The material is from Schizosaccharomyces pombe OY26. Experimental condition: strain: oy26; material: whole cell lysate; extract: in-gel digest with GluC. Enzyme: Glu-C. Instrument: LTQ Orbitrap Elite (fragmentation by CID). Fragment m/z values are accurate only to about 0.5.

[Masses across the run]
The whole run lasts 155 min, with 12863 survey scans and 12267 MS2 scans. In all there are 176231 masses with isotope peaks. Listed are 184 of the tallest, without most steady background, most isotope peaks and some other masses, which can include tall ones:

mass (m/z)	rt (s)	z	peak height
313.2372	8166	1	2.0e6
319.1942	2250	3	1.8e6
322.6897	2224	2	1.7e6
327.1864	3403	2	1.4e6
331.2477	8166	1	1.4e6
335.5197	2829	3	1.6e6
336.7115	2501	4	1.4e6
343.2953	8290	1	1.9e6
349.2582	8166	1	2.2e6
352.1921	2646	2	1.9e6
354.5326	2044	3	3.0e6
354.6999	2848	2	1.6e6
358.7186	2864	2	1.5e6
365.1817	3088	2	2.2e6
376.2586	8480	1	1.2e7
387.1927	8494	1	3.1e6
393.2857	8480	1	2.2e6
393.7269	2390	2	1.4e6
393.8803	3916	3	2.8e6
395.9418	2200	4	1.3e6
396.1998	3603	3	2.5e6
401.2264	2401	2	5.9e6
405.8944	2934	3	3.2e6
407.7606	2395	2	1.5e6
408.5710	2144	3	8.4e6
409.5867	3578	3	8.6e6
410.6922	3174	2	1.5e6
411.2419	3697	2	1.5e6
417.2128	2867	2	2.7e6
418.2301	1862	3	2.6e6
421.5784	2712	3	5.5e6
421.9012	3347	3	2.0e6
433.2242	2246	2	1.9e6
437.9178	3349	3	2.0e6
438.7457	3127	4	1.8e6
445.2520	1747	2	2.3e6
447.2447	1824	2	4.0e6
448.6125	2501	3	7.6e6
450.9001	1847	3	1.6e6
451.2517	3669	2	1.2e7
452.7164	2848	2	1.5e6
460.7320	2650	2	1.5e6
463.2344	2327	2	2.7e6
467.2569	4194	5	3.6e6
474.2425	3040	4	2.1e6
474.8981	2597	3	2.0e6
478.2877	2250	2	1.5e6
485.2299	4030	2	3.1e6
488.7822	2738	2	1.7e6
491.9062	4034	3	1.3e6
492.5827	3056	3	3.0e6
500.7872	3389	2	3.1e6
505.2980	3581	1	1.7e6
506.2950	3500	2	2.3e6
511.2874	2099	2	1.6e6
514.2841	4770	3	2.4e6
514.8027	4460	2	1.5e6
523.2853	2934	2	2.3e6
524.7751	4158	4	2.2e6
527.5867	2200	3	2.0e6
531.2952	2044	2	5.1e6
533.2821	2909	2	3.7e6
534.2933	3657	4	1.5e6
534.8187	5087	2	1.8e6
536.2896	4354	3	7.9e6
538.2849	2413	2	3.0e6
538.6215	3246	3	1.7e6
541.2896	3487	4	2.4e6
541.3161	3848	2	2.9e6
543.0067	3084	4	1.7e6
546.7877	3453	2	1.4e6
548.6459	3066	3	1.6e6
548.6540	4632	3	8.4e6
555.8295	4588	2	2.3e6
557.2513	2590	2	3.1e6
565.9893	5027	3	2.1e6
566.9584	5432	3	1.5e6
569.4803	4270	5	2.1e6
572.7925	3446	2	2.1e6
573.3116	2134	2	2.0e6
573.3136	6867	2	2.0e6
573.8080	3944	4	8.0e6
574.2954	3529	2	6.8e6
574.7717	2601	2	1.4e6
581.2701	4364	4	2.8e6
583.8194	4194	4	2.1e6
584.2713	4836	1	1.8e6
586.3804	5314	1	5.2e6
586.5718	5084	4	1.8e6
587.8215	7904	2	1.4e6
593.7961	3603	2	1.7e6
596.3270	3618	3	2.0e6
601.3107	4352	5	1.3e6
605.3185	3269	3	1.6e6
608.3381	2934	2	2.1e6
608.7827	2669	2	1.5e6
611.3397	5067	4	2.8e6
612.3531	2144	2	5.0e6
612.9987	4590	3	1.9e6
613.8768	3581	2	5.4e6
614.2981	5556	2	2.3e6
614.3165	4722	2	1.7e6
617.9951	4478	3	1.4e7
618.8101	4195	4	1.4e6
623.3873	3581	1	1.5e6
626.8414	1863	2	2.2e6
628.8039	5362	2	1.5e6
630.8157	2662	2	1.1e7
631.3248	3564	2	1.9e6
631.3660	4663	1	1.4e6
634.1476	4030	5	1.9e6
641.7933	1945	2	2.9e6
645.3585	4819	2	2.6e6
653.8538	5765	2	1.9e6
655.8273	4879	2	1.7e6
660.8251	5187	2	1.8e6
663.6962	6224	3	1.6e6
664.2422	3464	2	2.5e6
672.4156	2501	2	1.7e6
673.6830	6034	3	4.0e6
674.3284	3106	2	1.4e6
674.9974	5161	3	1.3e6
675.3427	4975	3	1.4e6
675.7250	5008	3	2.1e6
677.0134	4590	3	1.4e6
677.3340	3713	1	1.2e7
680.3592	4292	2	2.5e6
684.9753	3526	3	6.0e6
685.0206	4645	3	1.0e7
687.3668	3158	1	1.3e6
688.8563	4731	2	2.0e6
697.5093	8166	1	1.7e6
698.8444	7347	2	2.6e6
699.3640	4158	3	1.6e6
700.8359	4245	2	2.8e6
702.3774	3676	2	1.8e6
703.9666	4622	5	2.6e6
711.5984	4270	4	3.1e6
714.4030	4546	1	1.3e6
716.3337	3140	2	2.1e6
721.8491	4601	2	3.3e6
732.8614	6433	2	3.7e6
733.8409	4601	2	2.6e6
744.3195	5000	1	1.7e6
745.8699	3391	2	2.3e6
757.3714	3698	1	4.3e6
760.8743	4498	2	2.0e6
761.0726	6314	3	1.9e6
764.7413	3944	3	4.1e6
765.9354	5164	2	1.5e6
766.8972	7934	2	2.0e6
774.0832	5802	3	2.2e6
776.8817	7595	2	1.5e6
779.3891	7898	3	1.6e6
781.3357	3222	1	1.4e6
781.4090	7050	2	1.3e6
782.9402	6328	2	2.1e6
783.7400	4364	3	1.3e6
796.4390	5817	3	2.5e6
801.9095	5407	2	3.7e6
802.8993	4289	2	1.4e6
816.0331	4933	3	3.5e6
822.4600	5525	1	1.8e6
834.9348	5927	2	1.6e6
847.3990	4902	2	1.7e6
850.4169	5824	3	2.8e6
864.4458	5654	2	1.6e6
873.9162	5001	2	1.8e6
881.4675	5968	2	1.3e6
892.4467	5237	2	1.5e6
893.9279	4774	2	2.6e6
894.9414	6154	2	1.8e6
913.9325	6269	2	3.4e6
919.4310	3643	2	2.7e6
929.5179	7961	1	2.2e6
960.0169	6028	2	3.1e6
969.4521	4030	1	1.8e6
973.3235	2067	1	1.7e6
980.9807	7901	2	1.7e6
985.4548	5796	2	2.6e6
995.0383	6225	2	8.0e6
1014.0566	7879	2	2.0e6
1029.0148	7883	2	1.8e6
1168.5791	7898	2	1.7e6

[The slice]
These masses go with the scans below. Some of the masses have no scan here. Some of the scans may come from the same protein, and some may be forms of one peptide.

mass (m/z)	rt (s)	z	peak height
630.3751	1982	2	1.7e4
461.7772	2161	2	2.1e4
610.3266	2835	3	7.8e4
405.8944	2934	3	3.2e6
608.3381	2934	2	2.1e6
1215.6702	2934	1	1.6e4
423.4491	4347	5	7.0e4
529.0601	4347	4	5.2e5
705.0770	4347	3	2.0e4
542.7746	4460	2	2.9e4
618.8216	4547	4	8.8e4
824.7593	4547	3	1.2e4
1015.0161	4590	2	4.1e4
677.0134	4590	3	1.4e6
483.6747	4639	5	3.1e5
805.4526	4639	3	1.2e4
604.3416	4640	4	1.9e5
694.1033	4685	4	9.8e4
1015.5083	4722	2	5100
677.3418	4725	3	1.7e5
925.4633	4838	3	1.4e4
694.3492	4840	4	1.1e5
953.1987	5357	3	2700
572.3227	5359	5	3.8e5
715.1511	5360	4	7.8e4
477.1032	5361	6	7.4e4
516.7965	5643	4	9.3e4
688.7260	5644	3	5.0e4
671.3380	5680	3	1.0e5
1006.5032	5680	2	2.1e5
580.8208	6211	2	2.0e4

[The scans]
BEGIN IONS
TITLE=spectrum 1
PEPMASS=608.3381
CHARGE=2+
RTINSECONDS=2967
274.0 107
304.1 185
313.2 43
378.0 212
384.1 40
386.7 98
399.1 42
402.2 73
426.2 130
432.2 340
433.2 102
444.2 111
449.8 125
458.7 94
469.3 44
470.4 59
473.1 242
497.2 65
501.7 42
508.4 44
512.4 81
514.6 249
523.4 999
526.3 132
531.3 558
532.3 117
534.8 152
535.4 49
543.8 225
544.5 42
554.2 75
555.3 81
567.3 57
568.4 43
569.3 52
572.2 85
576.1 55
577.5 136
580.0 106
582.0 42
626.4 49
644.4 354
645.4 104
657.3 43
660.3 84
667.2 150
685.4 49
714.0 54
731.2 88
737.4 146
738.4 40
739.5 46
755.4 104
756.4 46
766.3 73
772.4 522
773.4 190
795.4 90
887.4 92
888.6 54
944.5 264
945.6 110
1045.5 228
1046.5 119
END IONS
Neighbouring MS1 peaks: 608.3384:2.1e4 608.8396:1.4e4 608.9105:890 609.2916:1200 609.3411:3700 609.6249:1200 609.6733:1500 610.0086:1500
Annotated peaks:
* 304.1 = y2
* 386.7 = y6++
* 426.2 = b5-H2O
* 432.2 = y3
* 433.2 = y3 iso1
* 444.2 = b5 or y7++
* 523.4 = y9++
* 531.3 = y4
* 532.3 = y4 iso1
* 534.8 = b10++
* 554.2 = b6-H2O
* 555.3 = b6-NH3
* 572.2 = b6
* 580.0 = y10++
* 626.4 = y5-H2O
* 644.4 = y5
* 645.4 = y5 iso1
* 657.3 = a7
* 667.2 = b7-H2O
* 685.4 = b7
* 755.4 = y6-NH3
* 766.3 = b8-H2O
* 772.4 = y6
* 773.4 = y6 iso1
* 887.4 = y7
* 888.6 = y7 iso1
* 944.5 = y8
* 945.6 = y8 iso1
* 1045.5 = y9
* 1046.5 = y9 iso1
Best candidate: GLTGDQIVKRE, probability 0.99

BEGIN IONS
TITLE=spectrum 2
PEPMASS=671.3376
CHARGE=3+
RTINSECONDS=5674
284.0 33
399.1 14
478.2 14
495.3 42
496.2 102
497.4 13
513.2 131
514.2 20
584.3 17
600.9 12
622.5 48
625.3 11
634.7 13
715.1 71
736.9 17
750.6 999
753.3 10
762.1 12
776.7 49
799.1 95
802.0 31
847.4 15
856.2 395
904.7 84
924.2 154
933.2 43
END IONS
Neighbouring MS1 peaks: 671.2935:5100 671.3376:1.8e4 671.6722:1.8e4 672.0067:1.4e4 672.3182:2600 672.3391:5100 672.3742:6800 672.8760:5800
Annotated peaks:
* 495.3 = y5-H2O
* 496.2 = y5-NH3
* 497.4 = y5-NH3 iso1
* 513.2 = y5
* 514.2 = y5 iso1
* 622.5 = b16+++
* 715.1 = b11++
* 750.6 = b12++
* 799.1 = b13++
* 904.7 = b15++
* 924.2 = b16-H2O++
* 933.2 = b16++
Best candidate: [Gln->pyro-Glu]-QVQIWRRSYDIAPPNGE, probability 0.90

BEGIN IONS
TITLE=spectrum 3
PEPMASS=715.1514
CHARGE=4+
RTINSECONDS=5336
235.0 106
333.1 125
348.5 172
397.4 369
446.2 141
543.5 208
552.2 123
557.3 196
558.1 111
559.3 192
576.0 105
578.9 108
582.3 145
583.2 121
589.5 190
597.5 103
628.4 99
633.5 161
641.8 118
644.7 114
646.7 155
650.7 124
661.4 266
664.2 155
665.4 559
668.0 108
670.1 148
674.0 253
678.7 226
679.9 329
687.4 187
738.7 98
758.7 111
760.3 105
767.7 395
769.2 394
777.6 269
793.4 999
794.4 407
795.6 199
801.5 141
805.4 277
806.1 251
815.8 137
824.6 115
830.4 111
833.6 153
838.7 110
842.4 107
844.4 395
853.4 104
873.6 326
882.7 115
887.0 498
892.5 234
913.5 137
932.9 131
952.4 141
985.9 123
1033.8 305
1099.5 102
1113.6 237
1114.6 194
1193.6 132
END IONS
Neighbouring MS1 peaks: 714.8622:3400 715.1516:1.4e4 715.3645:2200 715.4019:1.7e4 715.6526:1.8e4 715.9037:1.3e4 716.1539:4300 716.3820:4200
Annotated peaks:
* 333.1 = y3
* 397.4 = y7++
* 446.2 = y4
* 557.3 = b10++
* 559.3 = y5
* 661.4 = y12++
* 687.4 = b12++
* 769.2 = b13++
* 793.4 = y7
* 794.4 = y7 iso1
* 892.5 = y8
* 1113.6 = b10
* 1114.6 = b10 iso1
* 1193.6 = y11
Best candidate: SLKDTAERVLPYYKSTIVPHILKGE, probability 0.99

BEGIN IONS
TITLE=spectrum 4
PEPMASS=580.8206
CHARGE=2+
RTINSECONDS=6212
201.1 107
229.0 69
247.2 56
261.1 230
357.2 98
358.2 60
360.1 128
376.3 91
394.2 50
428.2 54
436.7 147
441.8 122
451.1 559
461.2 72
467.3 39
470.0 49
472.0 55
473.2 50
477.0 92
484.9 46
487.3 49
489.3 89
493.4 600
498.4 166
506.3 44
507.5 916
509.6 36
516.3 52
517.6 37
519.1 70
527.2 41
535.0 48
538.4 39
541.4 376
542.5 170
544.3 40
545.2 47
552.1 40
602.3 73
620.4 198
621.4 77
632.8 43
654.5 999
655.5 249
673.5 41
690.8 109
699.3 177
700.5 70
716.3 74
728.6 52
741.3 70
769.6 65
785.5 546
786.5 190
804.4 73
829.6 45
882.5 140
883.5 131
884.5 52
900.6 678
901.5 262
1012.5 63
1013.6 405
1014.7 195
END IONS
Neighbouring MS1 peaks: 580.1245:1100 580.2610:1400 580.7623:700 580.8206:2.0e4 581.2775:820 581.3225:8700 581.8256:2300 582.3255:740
Annotated peaks:
* 201.1 = b2
* 261.1 = y2
* 357.2 = b3
* 376.3 = y3
* 428.2 = b4
* 451.1 = b8++
* 489.3 = y4-H2O
* 507.5 = b9++
* 541.4 = b5
* 542.5 = b5 iso1
* 602.3 = y5-H2O
* 620.4 = y5
* 621.4 = y5 iso1
* 654.5 = b6
* 655.5 = b6 iso1
* 785.5 = b7
* 786.5 = b7 iso1
* 804.4 = y7
* 882.5 = b8-H2O
* 900.6 = b8
* 901.5 = b8 iso1
* 1013.6 = b9
* 1014.7 = b9 iso1
Best candidate: SLRALIMDLE, probability 0.99

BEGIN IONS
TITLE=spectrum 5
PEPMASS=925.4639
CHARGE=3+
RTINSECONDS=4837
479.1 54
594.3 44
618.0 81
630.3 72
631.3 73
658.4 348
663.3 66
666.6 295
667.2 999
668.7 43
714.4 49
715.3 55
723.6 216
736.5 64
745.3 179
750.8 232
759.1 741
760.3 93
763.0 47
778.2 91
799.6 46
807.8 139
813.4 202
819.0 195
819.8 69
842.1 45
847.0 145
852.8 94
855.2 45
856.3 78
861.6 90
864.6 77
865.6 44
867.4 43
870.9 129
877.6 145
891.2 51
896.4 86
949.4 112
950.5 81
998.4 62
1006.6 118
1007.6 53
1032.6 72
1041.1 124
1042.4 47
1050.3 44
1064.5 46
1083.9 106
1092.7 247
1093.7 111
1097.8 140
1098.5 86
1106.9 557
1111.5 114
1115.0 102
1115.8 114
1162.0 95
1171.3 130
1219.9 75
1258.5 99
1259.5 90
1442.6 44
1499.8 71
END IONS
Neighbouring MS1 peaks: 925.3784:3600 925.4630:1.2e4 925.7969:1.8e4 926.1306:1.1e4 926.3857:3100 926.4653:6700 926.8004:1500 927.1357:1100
Annotated peaks:
* 667.2 = b10++
* 723.6 = b11++
* 745.3 = y7-H2O
* 759.1 = b12++
* 807.8 = b13++
* 847.0 = b14-H2O++ or b22-H2O+++
* 856.3 = b14++
* 949.4 = y9
* 950.5 = y9 iso1
* 1006.6 = b17++
* 1041.1 = b18-H2O++
* 1050.3 = b18++
* 1064.5 = y10
* 1097.8 = b19-H2O++
* 1106.9 = b19++
* 1258.5 = y12
* 1259.5 = y12 iso1
* 1442.6 = y14
* 1499.8 = b12-NH3
Best candidate: QVQIWRRSYDIAPPN[Deamidated]GESLKDTAE, probability 0.80

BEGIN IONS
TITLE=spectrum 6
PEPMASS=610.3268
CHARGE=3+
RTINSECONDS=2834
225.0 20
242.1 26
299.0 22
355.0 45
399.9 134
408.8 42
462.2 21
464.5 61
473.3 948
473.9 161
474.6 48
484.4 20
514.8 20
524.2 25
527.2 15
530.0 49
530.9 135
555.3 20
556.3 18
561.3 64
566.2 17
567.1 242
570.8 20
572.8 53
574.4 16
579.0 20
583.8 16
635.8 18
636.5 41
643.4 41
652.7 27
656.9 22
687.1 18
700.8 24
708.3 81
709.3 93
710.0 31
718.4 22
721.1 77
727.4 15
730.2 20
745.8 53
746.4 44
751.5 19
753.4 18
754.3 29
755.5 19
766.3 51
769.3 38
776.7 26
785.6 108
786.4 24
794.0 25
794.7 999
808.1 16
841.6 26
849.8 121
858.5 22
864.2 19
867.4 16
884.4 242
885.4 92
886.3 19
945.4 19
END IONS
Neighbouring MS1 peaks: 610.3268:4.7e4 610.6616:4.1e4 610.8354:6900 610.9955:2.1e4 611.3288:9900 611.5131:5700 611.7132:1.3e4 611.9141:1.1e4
Annotated peaks:
* 242.1 = b2
* 299.0 = b3
* 462.2 = y4
* 473.3 = y8++
* 530.9 = y9++
* 709.3 = y12++
* 718.4 = y6
* 785.6 = y14-H2O++
* 794.7 = y14++
* 841.6 = b15++
* 849.8 = y15-H2O++ or y15-NH3++
* 858.5 = y15++
* 884.4 = b8
* 885.4 = b8 iso1
Best candidate: LQGLNKDDARKKWGAE, probability 0.99

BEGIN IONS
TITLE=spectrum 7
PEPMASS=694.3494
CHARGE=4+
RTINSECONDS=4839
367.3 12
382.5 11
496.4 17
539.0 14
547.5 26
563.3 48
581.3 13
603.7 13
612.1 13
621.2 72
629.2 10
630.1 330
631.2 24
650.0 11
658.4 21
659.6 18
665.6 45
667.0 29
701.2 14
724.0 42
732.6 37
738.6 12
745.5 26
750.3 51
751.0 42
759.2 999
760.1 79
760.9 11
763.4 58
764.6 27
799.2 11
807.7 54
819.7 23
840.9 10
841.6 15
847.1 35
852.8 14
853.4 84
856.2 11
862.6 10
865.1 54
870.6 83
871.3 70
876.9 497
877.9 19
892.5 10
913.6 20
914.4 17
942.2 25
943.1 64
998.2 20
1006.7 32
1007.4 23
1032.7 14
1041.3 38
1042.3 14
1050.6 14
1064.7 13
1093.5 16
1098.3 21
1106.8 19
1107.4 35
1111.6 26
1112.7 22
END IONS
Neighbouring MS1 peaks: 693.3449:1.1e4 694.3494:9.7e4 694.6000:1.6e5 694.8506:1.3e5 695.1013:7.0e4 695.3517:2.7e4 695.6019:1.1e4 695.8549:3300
Annotated peaks:
* 563.3 = y5
* 630.1 = y12++
* 667.0 = b10++
* 759.2 = b12++
* 763.4 = y7
* 764.6 = y7 iso1
* 870.6 = b23-H2O+++
* 876.9 = b23+++ or y23-H2O+++
* 913.6 = b15++
* 942.2 = b16++
* 1006.7 = b17++
Best candidate: QVQIWRRSYDIAPPN[Deamidated]GESLKDTAE, probability 0.75

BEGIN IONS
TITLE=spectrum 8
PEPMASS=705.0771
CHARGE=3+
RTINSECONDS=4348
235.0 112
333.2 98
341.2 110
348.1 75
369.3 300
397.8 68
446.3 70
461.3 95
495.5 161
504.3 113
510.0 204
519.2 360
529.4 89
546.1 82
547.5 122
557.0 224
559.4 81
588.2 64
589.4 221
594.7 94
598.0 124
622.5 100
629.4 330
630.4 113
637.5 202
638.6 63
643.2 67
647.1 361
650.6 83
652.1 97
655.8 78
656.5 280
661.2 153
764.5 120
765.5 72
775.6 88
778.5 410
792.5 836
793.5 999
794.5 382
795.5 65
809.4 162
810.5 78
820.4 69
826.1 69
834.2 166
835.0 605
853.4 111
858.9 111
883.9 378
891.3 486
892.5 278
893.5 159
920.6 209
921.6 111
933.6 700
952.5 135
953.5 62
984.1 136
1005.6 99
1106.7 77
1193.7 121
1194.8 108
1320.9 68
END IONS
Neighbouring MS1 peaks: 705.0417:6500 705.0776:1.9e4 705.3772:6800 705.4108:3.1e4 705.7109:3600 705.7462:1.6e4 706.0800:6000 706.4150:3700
Compared with scan 3, the neutral mass is about 744.37 Da lighter. The peaks in common include scan 3's y3, y4, y5, y7, y8 and y11. Shifted by that mass: scan 3's b10 to 369.3 (b3 here).
Annotated peaks:
* 333.2 = y3
* 341.2 = a3
* 369.3 = b3
* 446.3 = y4
* 461.3 = b7++
* 504.3 = b8++
* 519.2 = b13+++
* 557.0 = b14+++
* 559.4 = y5
* 594.7 = b15+++
* 629.4 = b5
* 630.4 = b5 iso1
* 652.1 = b11-H2O++
* 661.2 = b11++
* 792.5 = b6
* 793.5 = y7
* 794.5 = y7 iso1
* 891.3 = b15++
* 892.5 = y8
* 893.5 = y8 iso1
* 920.6 = b7
* 921.6 = b7 iso1
* 1005.6 = y9
* 1106.7 = y10
* 1193.7 = y11
* 1194.8 = y11 iso1
* 1320.9 = b11
Best candidate: RVLPYYKSTIVPHILKGE, probability 0.99

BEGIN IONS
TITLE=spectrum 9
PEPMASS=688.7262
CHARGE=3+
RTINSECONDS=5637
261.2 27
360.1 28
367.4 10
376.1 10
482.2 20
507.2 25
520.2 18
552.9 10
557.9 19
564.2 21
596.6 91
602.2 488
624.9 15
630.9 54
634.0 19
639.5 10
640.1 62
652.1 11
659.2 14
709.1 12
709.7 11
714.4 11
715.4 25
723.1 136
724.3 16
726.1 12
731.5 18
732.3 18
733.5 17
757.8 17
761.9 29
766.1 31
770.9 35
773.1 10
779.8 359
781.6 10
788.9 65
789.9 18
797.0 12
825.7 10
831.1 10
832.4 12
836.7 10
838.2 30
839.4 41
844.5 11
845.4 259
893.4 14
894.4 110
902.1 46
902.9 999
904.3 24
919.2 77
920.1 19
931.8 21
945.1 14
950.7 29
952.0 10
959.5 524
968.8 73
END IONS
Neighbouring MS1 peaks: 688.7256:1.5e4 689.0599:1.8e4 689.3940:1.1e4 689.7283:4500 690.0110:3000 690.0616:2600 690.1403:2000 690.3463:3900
Compared with scan 4, this peptide measures about 903.53 Da heavier. Recurring here: that scan's y2. Moved by the same mass, divided by the ion's charge: that scan's b8++ to 902.9 (b17++ here), b9++ to 959.5 (b18++ here).
Annotated peaks:
* 261.2 = y2
* 507.2 = y4
* 596.6 = b6
* 602.2 = b17+++
* 630.9 = b12++
* 723.1 = b14++
* 779.8 = b15++
* 845.4 = b16++
* 894.4 = b17-NH3++
* 902.9 = b17++
* 919.2 = y17++
* 959.5 = b18++
* 968.8 = y18++
Best candidate: KVLIAAHGNSLRALIMDLE, probability 0.99

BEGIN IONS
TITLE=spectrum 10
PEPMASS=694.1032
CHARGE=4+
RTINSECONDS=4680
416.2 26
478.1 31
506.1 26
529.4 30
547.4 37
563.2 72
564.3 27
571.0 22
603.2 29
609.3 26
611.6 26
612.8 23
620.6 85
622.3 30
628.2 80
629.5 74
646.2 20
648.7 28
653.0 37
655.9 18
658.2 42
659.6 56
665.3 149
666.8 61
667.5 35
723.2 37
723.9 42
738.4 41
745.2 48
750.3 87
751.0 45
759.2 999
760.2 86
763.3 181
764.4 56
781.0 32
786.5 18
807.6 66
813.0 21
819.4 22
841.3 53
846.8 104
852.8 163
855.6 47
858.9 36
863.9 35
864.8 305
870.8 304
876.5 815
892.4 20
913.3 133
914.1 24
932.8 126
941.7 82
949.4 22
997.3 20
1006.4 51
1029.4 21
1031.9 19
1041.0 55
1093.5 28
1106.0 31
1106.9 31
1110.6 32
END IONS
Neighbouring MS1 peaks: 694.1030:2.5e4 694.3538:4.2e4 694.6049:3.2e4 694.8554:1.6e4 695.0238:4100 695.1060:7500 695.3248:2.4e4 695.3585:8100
Annotated peaks:
* 563.2 = y5
* 564.3 = y5 iso1
* 620.6 = y12-H2O++
* 629.5 = y12++
* 665.3 = y13++ or b17-H2O+++
* 750.3 = b12-H2O++ or b12-NH3++
* 759.2 = b12++
* 763.3 = y7
* 764.4 = y7 iso1
* 852.8 = b22+++
* 876.5 = b23+++
* 892.4 = y8
* 913.3 = b15++
* 941.7 = b16++
* 949.4 = y9
Best candidate: QVQIWRRSYDIAPPNGESLKDTAE, probability 0.99

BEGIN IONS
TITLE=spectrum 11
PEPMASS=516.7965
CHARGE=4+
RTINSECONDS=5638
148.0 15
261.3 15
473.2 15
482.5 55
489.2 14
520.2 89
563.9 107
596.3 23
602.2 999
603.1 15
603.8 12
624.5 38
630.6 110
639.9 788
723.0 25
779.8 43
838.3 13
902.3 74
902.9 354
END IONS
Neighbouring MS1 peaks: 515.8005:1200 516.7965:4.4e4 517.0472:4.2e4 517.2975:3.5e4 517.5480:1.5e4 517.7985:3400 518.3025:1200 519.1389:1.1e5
Same neutral mass as scan 9, at another charge and at about the same time. Recurring here: that scan's b6, b12++, b14++, b15++, b17++ and b17+++.
Annotated peaks:
* 148.0 = y1
* 482.5 = b14+++
* 520.2 = b15+++
* 563.9 = b16+++
* 596.3 = b6
* 602.2 = b17+++
* 630.6 = b12++
* 639.9 = b18+++
* 723.0 = b14++
* 779.8 = b15++
* 902.9 = b17++
Best candidate: KVLIAAHGNSLRALIMDLE, probability 0.90

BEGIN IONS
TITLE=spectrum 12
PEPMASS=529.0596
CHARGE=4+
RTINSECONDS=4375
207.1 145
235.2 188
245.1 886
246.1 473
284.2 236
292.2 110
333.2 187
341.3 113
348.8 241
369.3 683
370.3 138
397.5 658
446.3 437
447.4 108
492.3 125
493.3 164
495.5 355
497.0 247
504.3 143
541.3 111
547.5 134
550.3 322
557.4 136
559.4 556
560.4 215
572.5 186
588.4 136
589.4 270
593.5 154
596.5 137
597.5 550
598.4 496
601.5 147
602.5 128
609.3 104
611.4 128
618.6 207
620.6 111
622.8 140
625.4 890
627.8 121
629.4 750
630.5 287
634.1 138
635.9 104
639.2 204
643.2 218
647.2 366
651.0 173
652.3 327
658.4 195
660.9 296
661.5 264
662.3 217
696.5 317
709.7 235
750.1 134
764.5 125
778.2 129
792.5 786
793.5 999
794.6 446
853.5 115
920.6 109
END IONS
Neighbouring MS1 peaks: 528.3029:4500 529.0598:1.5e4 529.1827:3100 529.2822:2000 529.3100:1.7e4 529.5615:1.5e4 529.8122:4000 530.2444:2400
Same neutral mass as scan 8, at another charge and at about the same time. The peaks in common include that scan's b6, b7, b8++, b11++, y3, y4, y5 and y7.
Annotated peaks:
* 333.2 = y3
* 341.3 = a3
* 348.8 = y6++
* 369.3 = b3
* 370.3 = b3 iso1
* 446.3 = y4
* 447.4 = y4 iso1
* 504.3 = b8++
* 550.3 = y14+++
* 559.4 = y5
* 560.4 = y5 iso1
* 597.5 = y11++
* 611.4 = b10++ or b5-H2O
* 629.4 = b5
* 630.5 = b5 iso1
* 660.9 = b11++
* 696.5 = y6
* 709.7 = b12++
* 764.5 = a6
* 778.2 = b13++
* 792.5 = b6
* 793.5 = y7
* 794.6 = y7 iso1
* 920.6 = b7
Best candidate: RVLPYYKSTIVPHILKGE, probability 0.99

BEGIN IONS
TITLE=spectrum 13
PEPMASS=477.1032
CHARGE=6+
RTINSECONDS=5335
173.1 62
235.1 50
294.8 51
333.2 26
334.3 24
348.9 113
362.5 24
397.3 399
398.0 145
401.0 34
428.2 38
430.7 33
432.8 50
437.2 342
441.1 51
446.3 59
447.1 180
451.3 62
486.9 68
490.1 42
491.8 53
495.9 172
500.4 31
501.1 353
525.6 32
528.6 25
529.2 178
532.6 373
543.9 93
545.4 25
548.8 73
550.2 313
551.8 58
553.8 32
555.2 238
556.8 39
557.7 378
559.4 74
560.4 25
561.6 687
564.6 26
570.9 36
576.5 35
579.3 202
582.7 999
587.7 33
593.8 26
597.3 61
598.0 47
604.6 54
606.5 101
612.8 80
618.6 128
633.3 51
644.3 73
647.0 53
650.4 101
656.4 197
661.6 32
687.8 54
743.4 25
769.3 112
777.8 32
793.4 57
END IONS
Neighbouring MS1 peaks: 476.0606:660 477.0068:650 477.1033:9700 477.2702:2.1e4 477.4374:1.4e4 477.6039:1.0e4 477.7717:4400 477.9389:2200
Same neutral mass as scan 3, in a different charge state and at about the same time. The peaks in common include scan 3's b10++, b13++, y3, y4, y5, y7, y7++ and y12++.
Annotated peaks:
* 333.2 = y3
* 348.9 = y6++
* 397.3 = y7++
* 446.3 = y4
* 447.1 = y8++
* 495.9 = y13+++
* 501.1 = b9++
* 545.4 = b5
* 550.2 = y14+++
* 557.7 = b10++
* 559.4 = y5
* 560.4 = y5 iso1
* 582.7 = y15+++
* 618.6 = b16+++
* 656.4 = b17+++
* 661.6 = y12++
* 769.3 = b13++
* 793.4 = y7
Best candidate: SLKDTAERVLPYYKSTIVPHILKGE, probability 0.99

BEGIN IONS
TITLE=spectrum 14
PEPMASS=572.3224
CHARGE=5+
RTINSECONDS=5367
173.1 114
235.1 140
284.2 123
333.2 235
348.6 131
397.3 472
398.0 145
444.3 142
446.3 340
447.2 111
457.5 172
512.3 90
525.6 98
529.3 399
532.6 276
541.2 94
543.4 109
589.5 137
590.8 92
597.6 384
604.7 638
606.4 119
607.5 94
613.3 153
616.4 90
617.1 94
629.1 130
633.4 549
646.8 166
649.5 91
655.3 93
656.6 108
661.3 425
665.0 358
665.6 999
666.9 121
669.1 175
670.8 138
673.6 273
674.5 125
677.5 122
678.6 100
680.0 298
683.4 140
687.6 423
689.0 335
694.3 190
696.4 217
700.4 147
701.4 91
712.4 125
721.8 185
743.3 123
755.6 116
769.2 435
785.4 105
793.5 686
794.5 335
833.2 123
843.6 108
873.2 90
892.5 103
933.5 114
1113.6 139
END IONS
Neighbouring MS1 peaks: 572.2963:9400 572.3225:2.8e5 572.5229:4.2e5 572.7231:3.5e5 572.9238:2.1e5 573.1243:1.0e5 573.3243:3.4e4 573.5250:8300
The same neutral mass as scan 13, in a different charge state. Recurring here: that scan's b13++, y3, y4, y7, y7++ and y12++.
Annotated peaks:
* 173.1 = a2
* 333.2 = y3
* 397.3 = y7++
* 444.3 = b4
* 446.3 = y4
* 447.2 = y4 iso1
* 597.6 = y11++
* 616.4 = b6
* 661.3 = y12++
* 687.6 = b12++
* 689.0 = b18+++
* 696.4 = y6
* 743.3 = y13++
* 769.2 = b13++
* 793.5 = y7
* 794.5 = y7 iso1
* 833.2 = b14++
* 873.2 = y15++
* 892.5 = y8
* 1113.6 = b10
Best candidate: SLKDTAERVLPYYKSTIVPHILKGE, probability 0.99

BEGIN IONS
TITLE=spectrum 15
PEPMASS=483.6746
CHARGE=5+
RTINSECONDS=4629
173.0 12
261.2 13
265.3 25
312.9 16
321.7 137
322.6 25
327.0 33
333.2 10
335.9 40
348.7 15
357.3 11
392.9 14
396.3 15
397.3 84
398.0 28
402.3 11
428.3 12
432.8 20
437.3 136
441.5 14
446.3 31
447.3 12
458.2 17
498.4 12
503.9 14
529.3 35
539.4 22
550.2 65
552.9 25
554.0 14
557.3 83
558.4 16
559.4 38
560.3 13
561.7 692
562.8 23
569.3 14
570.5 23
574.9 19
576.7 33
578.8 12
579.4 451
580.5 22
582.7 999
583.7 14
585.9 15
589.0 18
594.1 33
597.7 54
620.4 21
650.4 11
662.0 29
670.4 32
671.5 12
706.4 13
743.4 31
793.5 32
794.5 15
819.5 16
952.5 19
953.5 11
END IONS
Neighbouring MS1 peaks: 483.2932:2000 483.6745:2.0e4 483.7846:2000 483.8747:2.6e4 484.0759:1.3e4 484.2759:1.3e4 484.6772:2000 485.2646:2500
Compared with scan 8, this peptide measures about 301.13 Da heavier. The peaks in common include that scan's y4, y5 and y7. Moved by the same mass: that scan's b3 to 670.4 (b6 here).
Annotated peaks:
* 335.9 = b6++
* 397.3 = y7++
* 437.3 = b11+++
* 446.3 = y4
* 447.3 = y4 iso1
* 529.3 = a5
* 539.4 = b5-H2O
* 557.3 = b5
* 558.4 = b5 iso1
* 559.4 = y5
* 560.3 = y5 iso1
* 582.7 = y15+++
* 670.4 = b6
* 671.5 = b6 iso1
* 743.4 = y13++
* 793.5 = y7
* 794.5 = y7 iso1
Best candidate: TAERVLPYYKSTIVPHILKGE, probability 0.99

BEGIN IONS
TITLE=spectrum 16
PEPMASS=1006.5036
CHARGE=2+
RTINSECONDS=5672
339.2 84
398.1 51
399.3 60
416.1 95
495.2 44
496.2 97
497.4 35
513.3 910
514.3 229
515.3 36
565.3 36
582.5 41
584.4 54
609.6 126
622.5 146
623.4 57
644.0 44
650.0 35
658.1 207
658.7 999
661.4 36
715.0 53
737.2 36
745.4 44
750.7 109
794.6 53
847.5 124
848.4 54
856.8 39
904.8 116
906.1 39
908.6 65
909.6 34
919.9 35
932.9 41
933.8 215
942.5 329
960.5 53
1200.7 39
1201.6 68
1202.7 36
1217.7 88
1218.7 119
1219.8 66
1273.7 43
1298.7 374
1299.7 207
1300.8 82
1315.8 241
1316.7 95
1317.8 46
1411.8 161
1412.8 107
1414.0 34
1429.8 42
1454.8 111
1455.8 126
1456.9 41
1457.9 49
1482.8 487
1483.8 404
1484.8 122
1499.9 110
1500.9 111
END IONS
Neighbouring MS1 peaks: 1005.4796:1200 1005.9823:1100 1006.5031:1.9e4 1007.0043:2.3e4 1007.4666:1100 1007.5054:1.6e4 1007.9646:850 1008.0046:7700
Same neutral mass as scan 2, in a different charge state and at about the same time. Recurring here: scan 2's b12++, b15++ and y5.
Annotated peaks:
* 339.2 = b3
* 398.1 = y4-H2O
* 399.3 = y4-NH3
* 416.1 = y4
* 495.2 = y5-H2O
* 496.2 = y5-NH3
* 513.3 = y5
* 514.3 = y5 iso1
* 584.4 = y6
* 658.7 = b10++
* 750.7 = b12++
* 847.5 = b14++
* 904.8 = b15++
* 933.8 = b7-NH3
* 1201.6 = y11-NH3
* 1202.7 = y11-NH3 iso1
* 1218.7 = y11
* 1219.8 = y11 iso1
* 1298.7 = b10-NH3
* 1299.7 = b10-NH3 iso1
* 1315.8 = b10
* 1316.7 = b10 iso1
* 1411.8 = b11-NH3
* 1412.8 = b11-NH3 iso1
* 1482.8 = b12-NH3
* 1483.8 = b12-NH3 iso1
* 1499.9 = b12
* 1500.9 = b12 iso1
Best candidate: [Gln->pyro-Glu]-QVQIWRRSYDIAPPNGE, probability 0.99

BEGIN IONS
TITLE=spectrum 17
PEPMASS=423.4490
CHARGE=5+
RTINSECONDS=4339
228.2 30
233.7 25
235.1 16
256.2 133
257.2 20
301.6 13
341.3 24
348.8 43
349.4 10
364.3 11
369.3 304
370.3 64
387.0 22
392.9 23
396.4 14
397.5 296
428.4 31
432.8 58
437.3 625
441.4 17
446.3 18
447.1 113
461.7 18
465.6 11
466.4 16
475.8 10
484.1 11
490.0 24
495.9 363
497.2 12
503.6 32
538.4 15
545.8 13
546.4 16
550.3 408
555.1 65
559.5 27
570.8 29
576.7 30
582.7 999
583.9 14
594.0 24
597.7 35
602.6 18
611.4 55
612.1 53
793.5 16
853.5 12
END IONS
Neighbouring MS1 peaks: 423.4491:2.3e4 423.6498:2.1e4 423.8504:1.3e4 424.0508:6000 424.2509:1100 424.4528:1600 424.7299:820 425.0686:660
The same neutral mass as scan 12, in a different charge state. Recurring here: that scan's b3, y5, y6++, y11++ and y14+++.
Annotated peaks:
* 228.2 = a2
* 233.7 = b4++
* 256.2 = b2
* 341.3 = a3
* 348.8 = y6++
* 369.3 = b3
* 370.3 = b3 iso1
* 397.5 = y7++
* 428.4 = y4-H2O
* 447.1 = y8++
* 495.9 = y13+++
* 503.6 = y9++
* 550.3 = y14+++
* 555.1 = b9++
* 559.5 = y5
* 582.7 = y15+++
* 597.7 = y11++
Best candidate: RVLPYYKSTIVPHILKGE, probability 0.99

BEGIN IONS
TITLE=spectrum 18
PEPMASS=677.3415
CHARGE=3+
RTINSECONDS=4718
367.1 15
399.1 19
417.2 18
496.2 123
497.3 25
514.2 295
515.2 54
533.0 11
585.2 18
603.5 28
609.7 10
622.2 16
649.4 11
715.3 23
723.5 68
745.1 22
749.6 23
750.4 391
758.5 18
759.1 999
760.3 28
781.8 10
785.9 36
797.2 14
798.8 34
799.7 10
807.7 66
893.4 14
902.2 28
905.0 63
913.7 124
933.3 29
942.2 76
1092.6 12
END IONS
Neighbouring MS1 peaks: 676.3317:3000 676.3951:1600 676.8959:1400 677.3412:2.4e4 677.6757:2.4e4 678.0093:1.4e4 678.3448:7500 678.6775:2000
Relative to scan 2, the neutral mass is about 18.01 Da heavier. Moved by the same mass, divided by the ion's charge: that scan's b12++ to 759.1, b13++ to 807.7, b15++ to 913.7, b16++ to 942.2.
Annotated peaks:
* 496.2 = y5-H2O
* 514.2 = y5
* 515.2 = y5 iso1
* 723.5 = b11++
* 759.1 = b12++
* 807.7 = b13++
* 902.2 = y15++
* 913.7 = b15++
* 942.2 = b16++
Best candidate: QVQIWRRSYDIAPPN[Deamidated]GE, probability 0.95

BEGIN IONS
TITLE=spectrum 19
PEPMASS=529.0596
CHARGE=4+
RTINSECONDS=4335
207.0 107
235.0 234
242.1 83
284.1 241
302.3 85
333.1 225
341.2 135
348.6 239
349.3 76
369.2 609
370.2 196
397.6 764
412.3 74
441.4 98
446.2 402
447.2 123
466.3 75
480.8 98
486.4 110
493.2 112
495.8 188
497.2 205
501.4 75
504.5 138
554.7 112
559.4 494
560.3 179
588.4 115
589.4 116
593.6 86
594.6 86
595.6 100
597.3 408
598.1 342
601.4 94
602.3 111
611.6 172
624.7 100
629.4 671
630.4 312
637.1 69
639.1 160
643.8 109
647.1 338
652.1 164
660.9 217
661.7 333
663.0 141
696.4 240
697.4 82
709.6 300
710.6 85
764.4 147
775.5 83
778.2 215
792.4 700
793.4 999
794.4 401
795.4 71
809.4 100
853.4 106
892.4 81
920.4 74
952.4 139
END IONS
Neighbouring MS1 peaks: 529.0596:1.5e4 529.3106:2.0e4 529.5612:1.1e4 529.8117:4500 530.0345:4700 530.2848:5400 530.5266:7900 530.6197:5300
The same precursor as scan 12. The peaks in common include that scan's b13++, y3, y4, y5, y6, y6++, y7 and y11++.
Annotated peaks:
* 333.1 = y3
* 341.2 = a3
* 348.6 = y6++
* 369.2 = b3
* 370.2 = b3 iso1
* 446.2 = y4
* 447.2 = y4 iso1
* 466.3 = b4
* 504.5 = b8++
* 554.7 = b9++
* 559.4 = y5
* 560.3 = y5 iso1
* 597.3 = y11++
* 601.4 = a5
* 602.3 = b10-H2O++
* 611.6 = b10++
* 629.4 = b5
* 630.4 = b5 iso1
* 637.1 = b16+++
* 660.9 = b11++
* 661.7 = y12++
* 696.4 = y6
* 697.4 = y6 iso1
* 709.6 = b12++
* 764.4 = a6
* 778.2 = b13++
* 792.4 = b6
* 793.4 = y7
* 794.4 = y7 iso1
* 920.4 = b7
Best candidate: RVLPYYKSTIVPHILKGE, probability 0.99

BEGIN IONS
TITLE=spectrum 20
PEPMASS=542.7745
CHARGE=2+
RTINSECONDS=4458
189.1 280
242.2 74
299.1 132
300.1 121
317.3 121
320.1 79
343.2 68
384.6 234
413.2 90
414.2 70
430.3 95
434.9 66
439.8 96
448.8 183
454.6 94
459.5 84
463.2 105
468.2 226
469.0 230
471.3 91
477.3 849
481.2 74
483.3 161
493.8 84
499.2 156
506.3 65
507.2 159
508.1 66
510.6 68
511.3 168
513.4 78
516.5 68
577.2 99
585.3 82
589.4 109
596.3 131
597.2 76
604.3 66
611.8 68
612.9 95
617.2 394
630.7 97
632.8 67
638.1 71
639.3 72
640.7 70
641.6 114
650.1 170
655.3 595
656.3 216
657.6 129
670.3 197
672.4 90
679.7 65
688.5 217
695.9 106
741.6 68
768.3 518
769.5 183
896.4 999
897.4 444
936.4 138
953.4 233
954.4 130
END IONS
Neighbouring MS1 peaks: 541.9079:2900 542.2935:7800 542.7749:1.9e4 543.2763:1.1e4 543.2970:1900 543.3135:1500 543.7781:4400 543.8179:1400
Annotated peaks:
* 189.1 = y2
* 299.1 = y3-H2O
* 317.3 = y3
* 320.1 = b2
* 430.3 = y4
* 448.8 = b7++
* 477.3 = b8++
* 483.3 = b3
* 655.3 = b5
* 656.3 = b5 iso1
* 768.3 = b6
* 896.4 = b7
* 897.4 = b7 iso1
* 936.4 = b8-NH3
* 953.4 = b8
* 954.4 = b8 iso1
Best candidate: RYYGDLQGL, probability 0.99

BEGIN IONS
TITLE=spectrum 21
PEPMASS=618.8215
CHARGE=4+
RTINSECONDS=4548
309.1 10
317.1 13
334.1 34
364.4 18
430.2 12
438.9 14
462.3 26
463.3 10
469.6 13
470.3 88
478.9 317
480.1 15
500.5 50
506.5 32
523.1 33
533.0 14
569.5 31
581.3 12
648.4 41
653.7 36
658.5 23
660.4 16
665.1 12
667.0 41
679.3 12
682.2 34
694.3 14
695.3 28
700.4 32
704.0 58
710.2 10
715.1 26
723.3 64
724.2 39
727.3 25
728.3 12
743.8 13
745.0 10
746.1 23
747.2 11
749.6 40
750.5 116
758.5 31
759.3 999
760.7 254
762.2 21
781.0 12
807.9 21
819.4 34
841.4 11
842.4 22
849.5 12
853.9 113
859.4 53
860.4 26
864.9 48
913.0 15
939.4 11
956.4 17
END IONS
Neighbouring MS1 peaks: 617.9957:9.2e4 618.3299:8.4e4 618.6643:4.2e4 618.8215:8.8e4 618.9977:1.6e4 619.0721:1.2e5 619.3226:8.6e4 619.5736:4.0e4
Relative to scan 10, this peptide measures about 301.13 Da lighter. The peaks in common include that scan's b12++. Moved by the same mass, divided by the ion's charge: scan 10's y7 to 462.3 (y4 here), y9 to 648.4 (y6 here), y12++ to 478.9 (y9++ here).
Annotated peaks:
* 462.3 = y4
* 463.3 = y4 iso1
* 478.9 = y9++
* 648.4 = y6
* 667.0 = b10++
* 723.3 = b11++
* 759.3 = b12++
* 762.2 = y7
* 842.4 = y8-NH3
* 859.4 = y8
* 860.4 = y8 iso1
Best candidate: QVQIWRRSYDIAPPNGESLKD, probability 0.99

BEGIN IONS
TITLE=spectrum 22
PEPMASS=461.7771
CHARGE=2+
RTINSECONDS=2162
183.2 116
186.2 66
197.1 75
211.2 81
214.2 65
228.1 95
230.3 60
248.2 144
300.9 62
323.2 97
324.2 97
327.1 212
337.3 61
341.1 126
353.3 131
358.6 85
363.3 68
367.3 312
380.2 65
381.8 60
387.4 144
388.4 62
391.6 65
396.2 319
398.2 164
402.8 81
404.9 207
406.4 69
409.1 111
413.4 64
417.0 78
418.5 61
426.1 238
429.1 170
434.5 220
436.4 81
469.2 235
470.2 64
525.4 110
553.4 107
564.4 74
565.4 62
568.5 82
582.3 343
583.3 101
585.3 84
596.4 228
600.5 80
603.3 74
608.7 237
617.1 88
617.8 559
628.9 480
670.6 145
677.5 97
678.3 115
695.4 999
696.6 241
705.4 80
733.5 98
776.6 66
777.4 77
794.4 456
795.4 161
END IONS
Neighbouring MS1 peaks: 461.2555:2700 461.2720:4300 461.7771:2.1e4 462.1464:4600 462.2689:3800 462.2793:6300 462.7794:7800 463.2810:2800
Annotated peaks:
* 211.2 = b2-NH3
* 228.1 = b2
* 323.2 = b3-H2O
* 327.1 = y3
* 341.1 = b3
* 367.3 = b7++
* 380.2 = y4-H2O
* 398.2 = y4
* 469.2 = y5
* 470.2 = y5 iso1
* 525.4 = b5
* 582.3 = y6
* 583.3 = y6 iso1
* 596.4 = b6
* 678.3 = y7-NH3
* 695.4 = y7
* 696.6 = y7 iso1
* 733.5 = b7
* 777.4 = y8-NH3
* 794.4 = y8
* 795.4 = y8 iso1
Best candidate: KVLIAAHGN, probability 0.99

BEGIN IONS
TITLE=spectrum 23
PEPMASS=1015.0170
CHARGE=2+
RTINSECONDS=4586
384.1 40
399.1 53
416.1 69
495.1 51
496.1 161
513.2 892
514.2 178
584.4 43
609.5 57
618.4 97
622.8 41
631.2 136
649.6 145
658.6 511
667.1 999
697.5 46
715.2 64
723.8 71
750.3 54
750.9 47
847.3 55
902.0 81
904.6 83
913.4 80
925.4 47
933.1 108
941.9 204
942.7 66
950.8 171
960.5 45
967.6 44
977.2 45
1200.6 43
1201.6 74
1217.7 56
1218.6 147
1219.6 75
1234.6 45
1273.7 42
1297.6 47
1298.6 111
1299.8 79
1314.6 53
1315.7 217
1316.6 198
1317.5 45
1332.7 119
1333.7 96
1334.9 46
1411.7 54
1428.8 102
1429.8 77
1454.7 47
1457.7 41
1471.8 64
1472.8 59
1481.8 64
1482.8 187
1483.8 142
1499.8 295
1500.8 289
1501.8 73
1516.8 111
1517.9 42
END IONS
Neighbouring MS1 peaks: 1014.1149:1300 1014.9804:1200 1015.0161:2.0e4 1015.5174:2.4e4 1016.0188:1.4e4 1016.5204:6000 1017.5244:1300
Relative to scan 16, this peptide measures about 17.03 Da heavier. Shared peaks include scan 16's y4, y5, y6 and y11. Moved by the same mass, divided by the ion's charge: that scan's b10 to 1332.7, b10++ to 667.1, b12 to 1516.8.
Annotated peaks:
* 399.1 = y4-NH3
* 416.1 = y4
* 495.1 = y5-H2O
* 496.1 = y5-NH3
* 513.2 = y5
* 514.2 = y5 iso1
* 584.4 = y6
* 667.1 = b10++
* 697.5 = y7
* 941.9 = b16++ or y16-H2O++
* 950.8 = b7-NH3 or y16++
* 967.6 = b7
* 1201.6 = y11-NH3
* 1217.7 = b9
* 1218.6 = y11
* 1219.6 = y11 iso1
* 1314.6 = b10-H2O
* 1315.7 = b10-NH3
* 1316.6 = b10-NH3 iso1
* 1332.7 = b10
* 1333.7 = b10 iso1
* 1428.8 = b11-NH3
* 1429.8 = b11-NH3 iso1
* 1499.8 = b12-NH3
* 1500.8 = b12-NH3 iso1
* 1516.8 = b12
* 1517.9 = b12 iso1
Best candidate: QVQIWRRSYDIAPPNGE, probability 0.99

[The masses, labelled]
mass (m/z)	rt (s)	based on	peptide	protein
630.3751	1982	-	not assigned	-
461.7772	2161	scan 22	KVLIAAHGN	gpm1
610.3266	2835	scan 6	LQGLNKDDARKKWGAE	gpm1
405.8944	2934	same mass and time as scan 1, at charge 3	GLTGDQIVKRE	gpm1
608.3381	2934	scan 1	GLTGDQIVKRE	gpm1
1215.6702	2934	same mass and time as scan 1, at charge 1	GLTGDQIVKRE	gpm1
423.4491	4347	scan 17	RVLPYYKSTIVPHILKGE	gpm1
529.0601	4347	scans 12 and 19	RVLPYYKSTIVPHILKGE	gpm1
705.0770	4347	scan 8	RVLPYYKSTIVPHILKGE	gpm1
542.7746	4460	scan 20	RYYGDLQGL	gpm1
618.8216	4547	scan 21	QVQIWRRSYDIAPPNGESLKD	gpm1
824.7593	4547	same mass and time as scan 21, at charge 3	QVQIWRRSYDIAPPNGESLKD	gpm1
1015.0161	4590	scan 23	QVQIWRRSYDIAPPNGE	gpm1
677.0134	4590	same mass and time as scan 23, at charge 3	QVQIWRRSYDIAPPNGE	gpm1
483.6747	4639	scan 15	TAERVLPYYKSTIVPHILKGE	gpm1
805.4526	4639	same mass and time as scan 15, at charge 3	TAERVLPYYKSTIVPHILKGE	gpm1
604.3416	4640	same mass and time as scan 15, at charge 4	TAERVLPYYKSTIVPHILKGE	gpm1
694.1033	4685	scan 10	QVQIWRRSYDIAPPNGESLKDTAE	gpm1
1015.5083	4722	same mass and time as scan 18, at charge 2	QVQIWRRSYDIAPPN[Deamidated]GE	gpm1
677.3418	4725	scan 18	QVQIWRRSYDIAPPN[Deamidated]GE	gpm1
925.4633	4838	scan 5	QVQIWRRSYDIAPPN[Deamidated]GESLKDTAE (uncertain)	gpm1, if the peptide is right
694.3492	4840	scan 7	QVQIWRRSYDIAPPN[Deamidated]GESLKDTAE (uncertain)	gpm1, if the peptide is right
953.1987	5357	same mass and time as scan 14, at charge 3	SLKDTAERVLPYYKSTIVPHILKGE	gpm1
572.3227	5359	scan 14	SLKDTAERVLPYYKSTIVPHILKGE	gpm1
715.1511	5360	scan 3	SLKDTAERVLPYYKSTIVPHILKGE	gpm1
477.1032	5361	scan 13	SLKDTAERVLPYYKSTIVPHILKGE	gpm1
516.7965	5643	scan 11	KVLIAAHGNSLRALIMDLE	gpm1
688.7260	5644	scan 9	KVLIAAHGNSLRALIMDLE	gpm1
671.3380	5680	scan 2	[Gln->pyro-Glu]-QVQIWRRSYDIAPPNGE	gpm1
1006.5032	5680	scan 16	[Gln->pyro-Glu]-QVQIWRRSYDIAPPNGE	gpm1
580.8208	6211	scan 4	SLRALIMDLE	gpm1

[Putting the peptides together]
- Scans 1, 2, 3, 4, 6, 8, 9, 10, 11, 12, 13, 14, 15, 16, 17, 18, 19, 20, 21, 22 and 23: 12 peptides of Phosphoglycerate mutase (gpm1, P36623). These scans cover residues 94-186 of its 211 residues. Scans 5 and 7 may belong here too.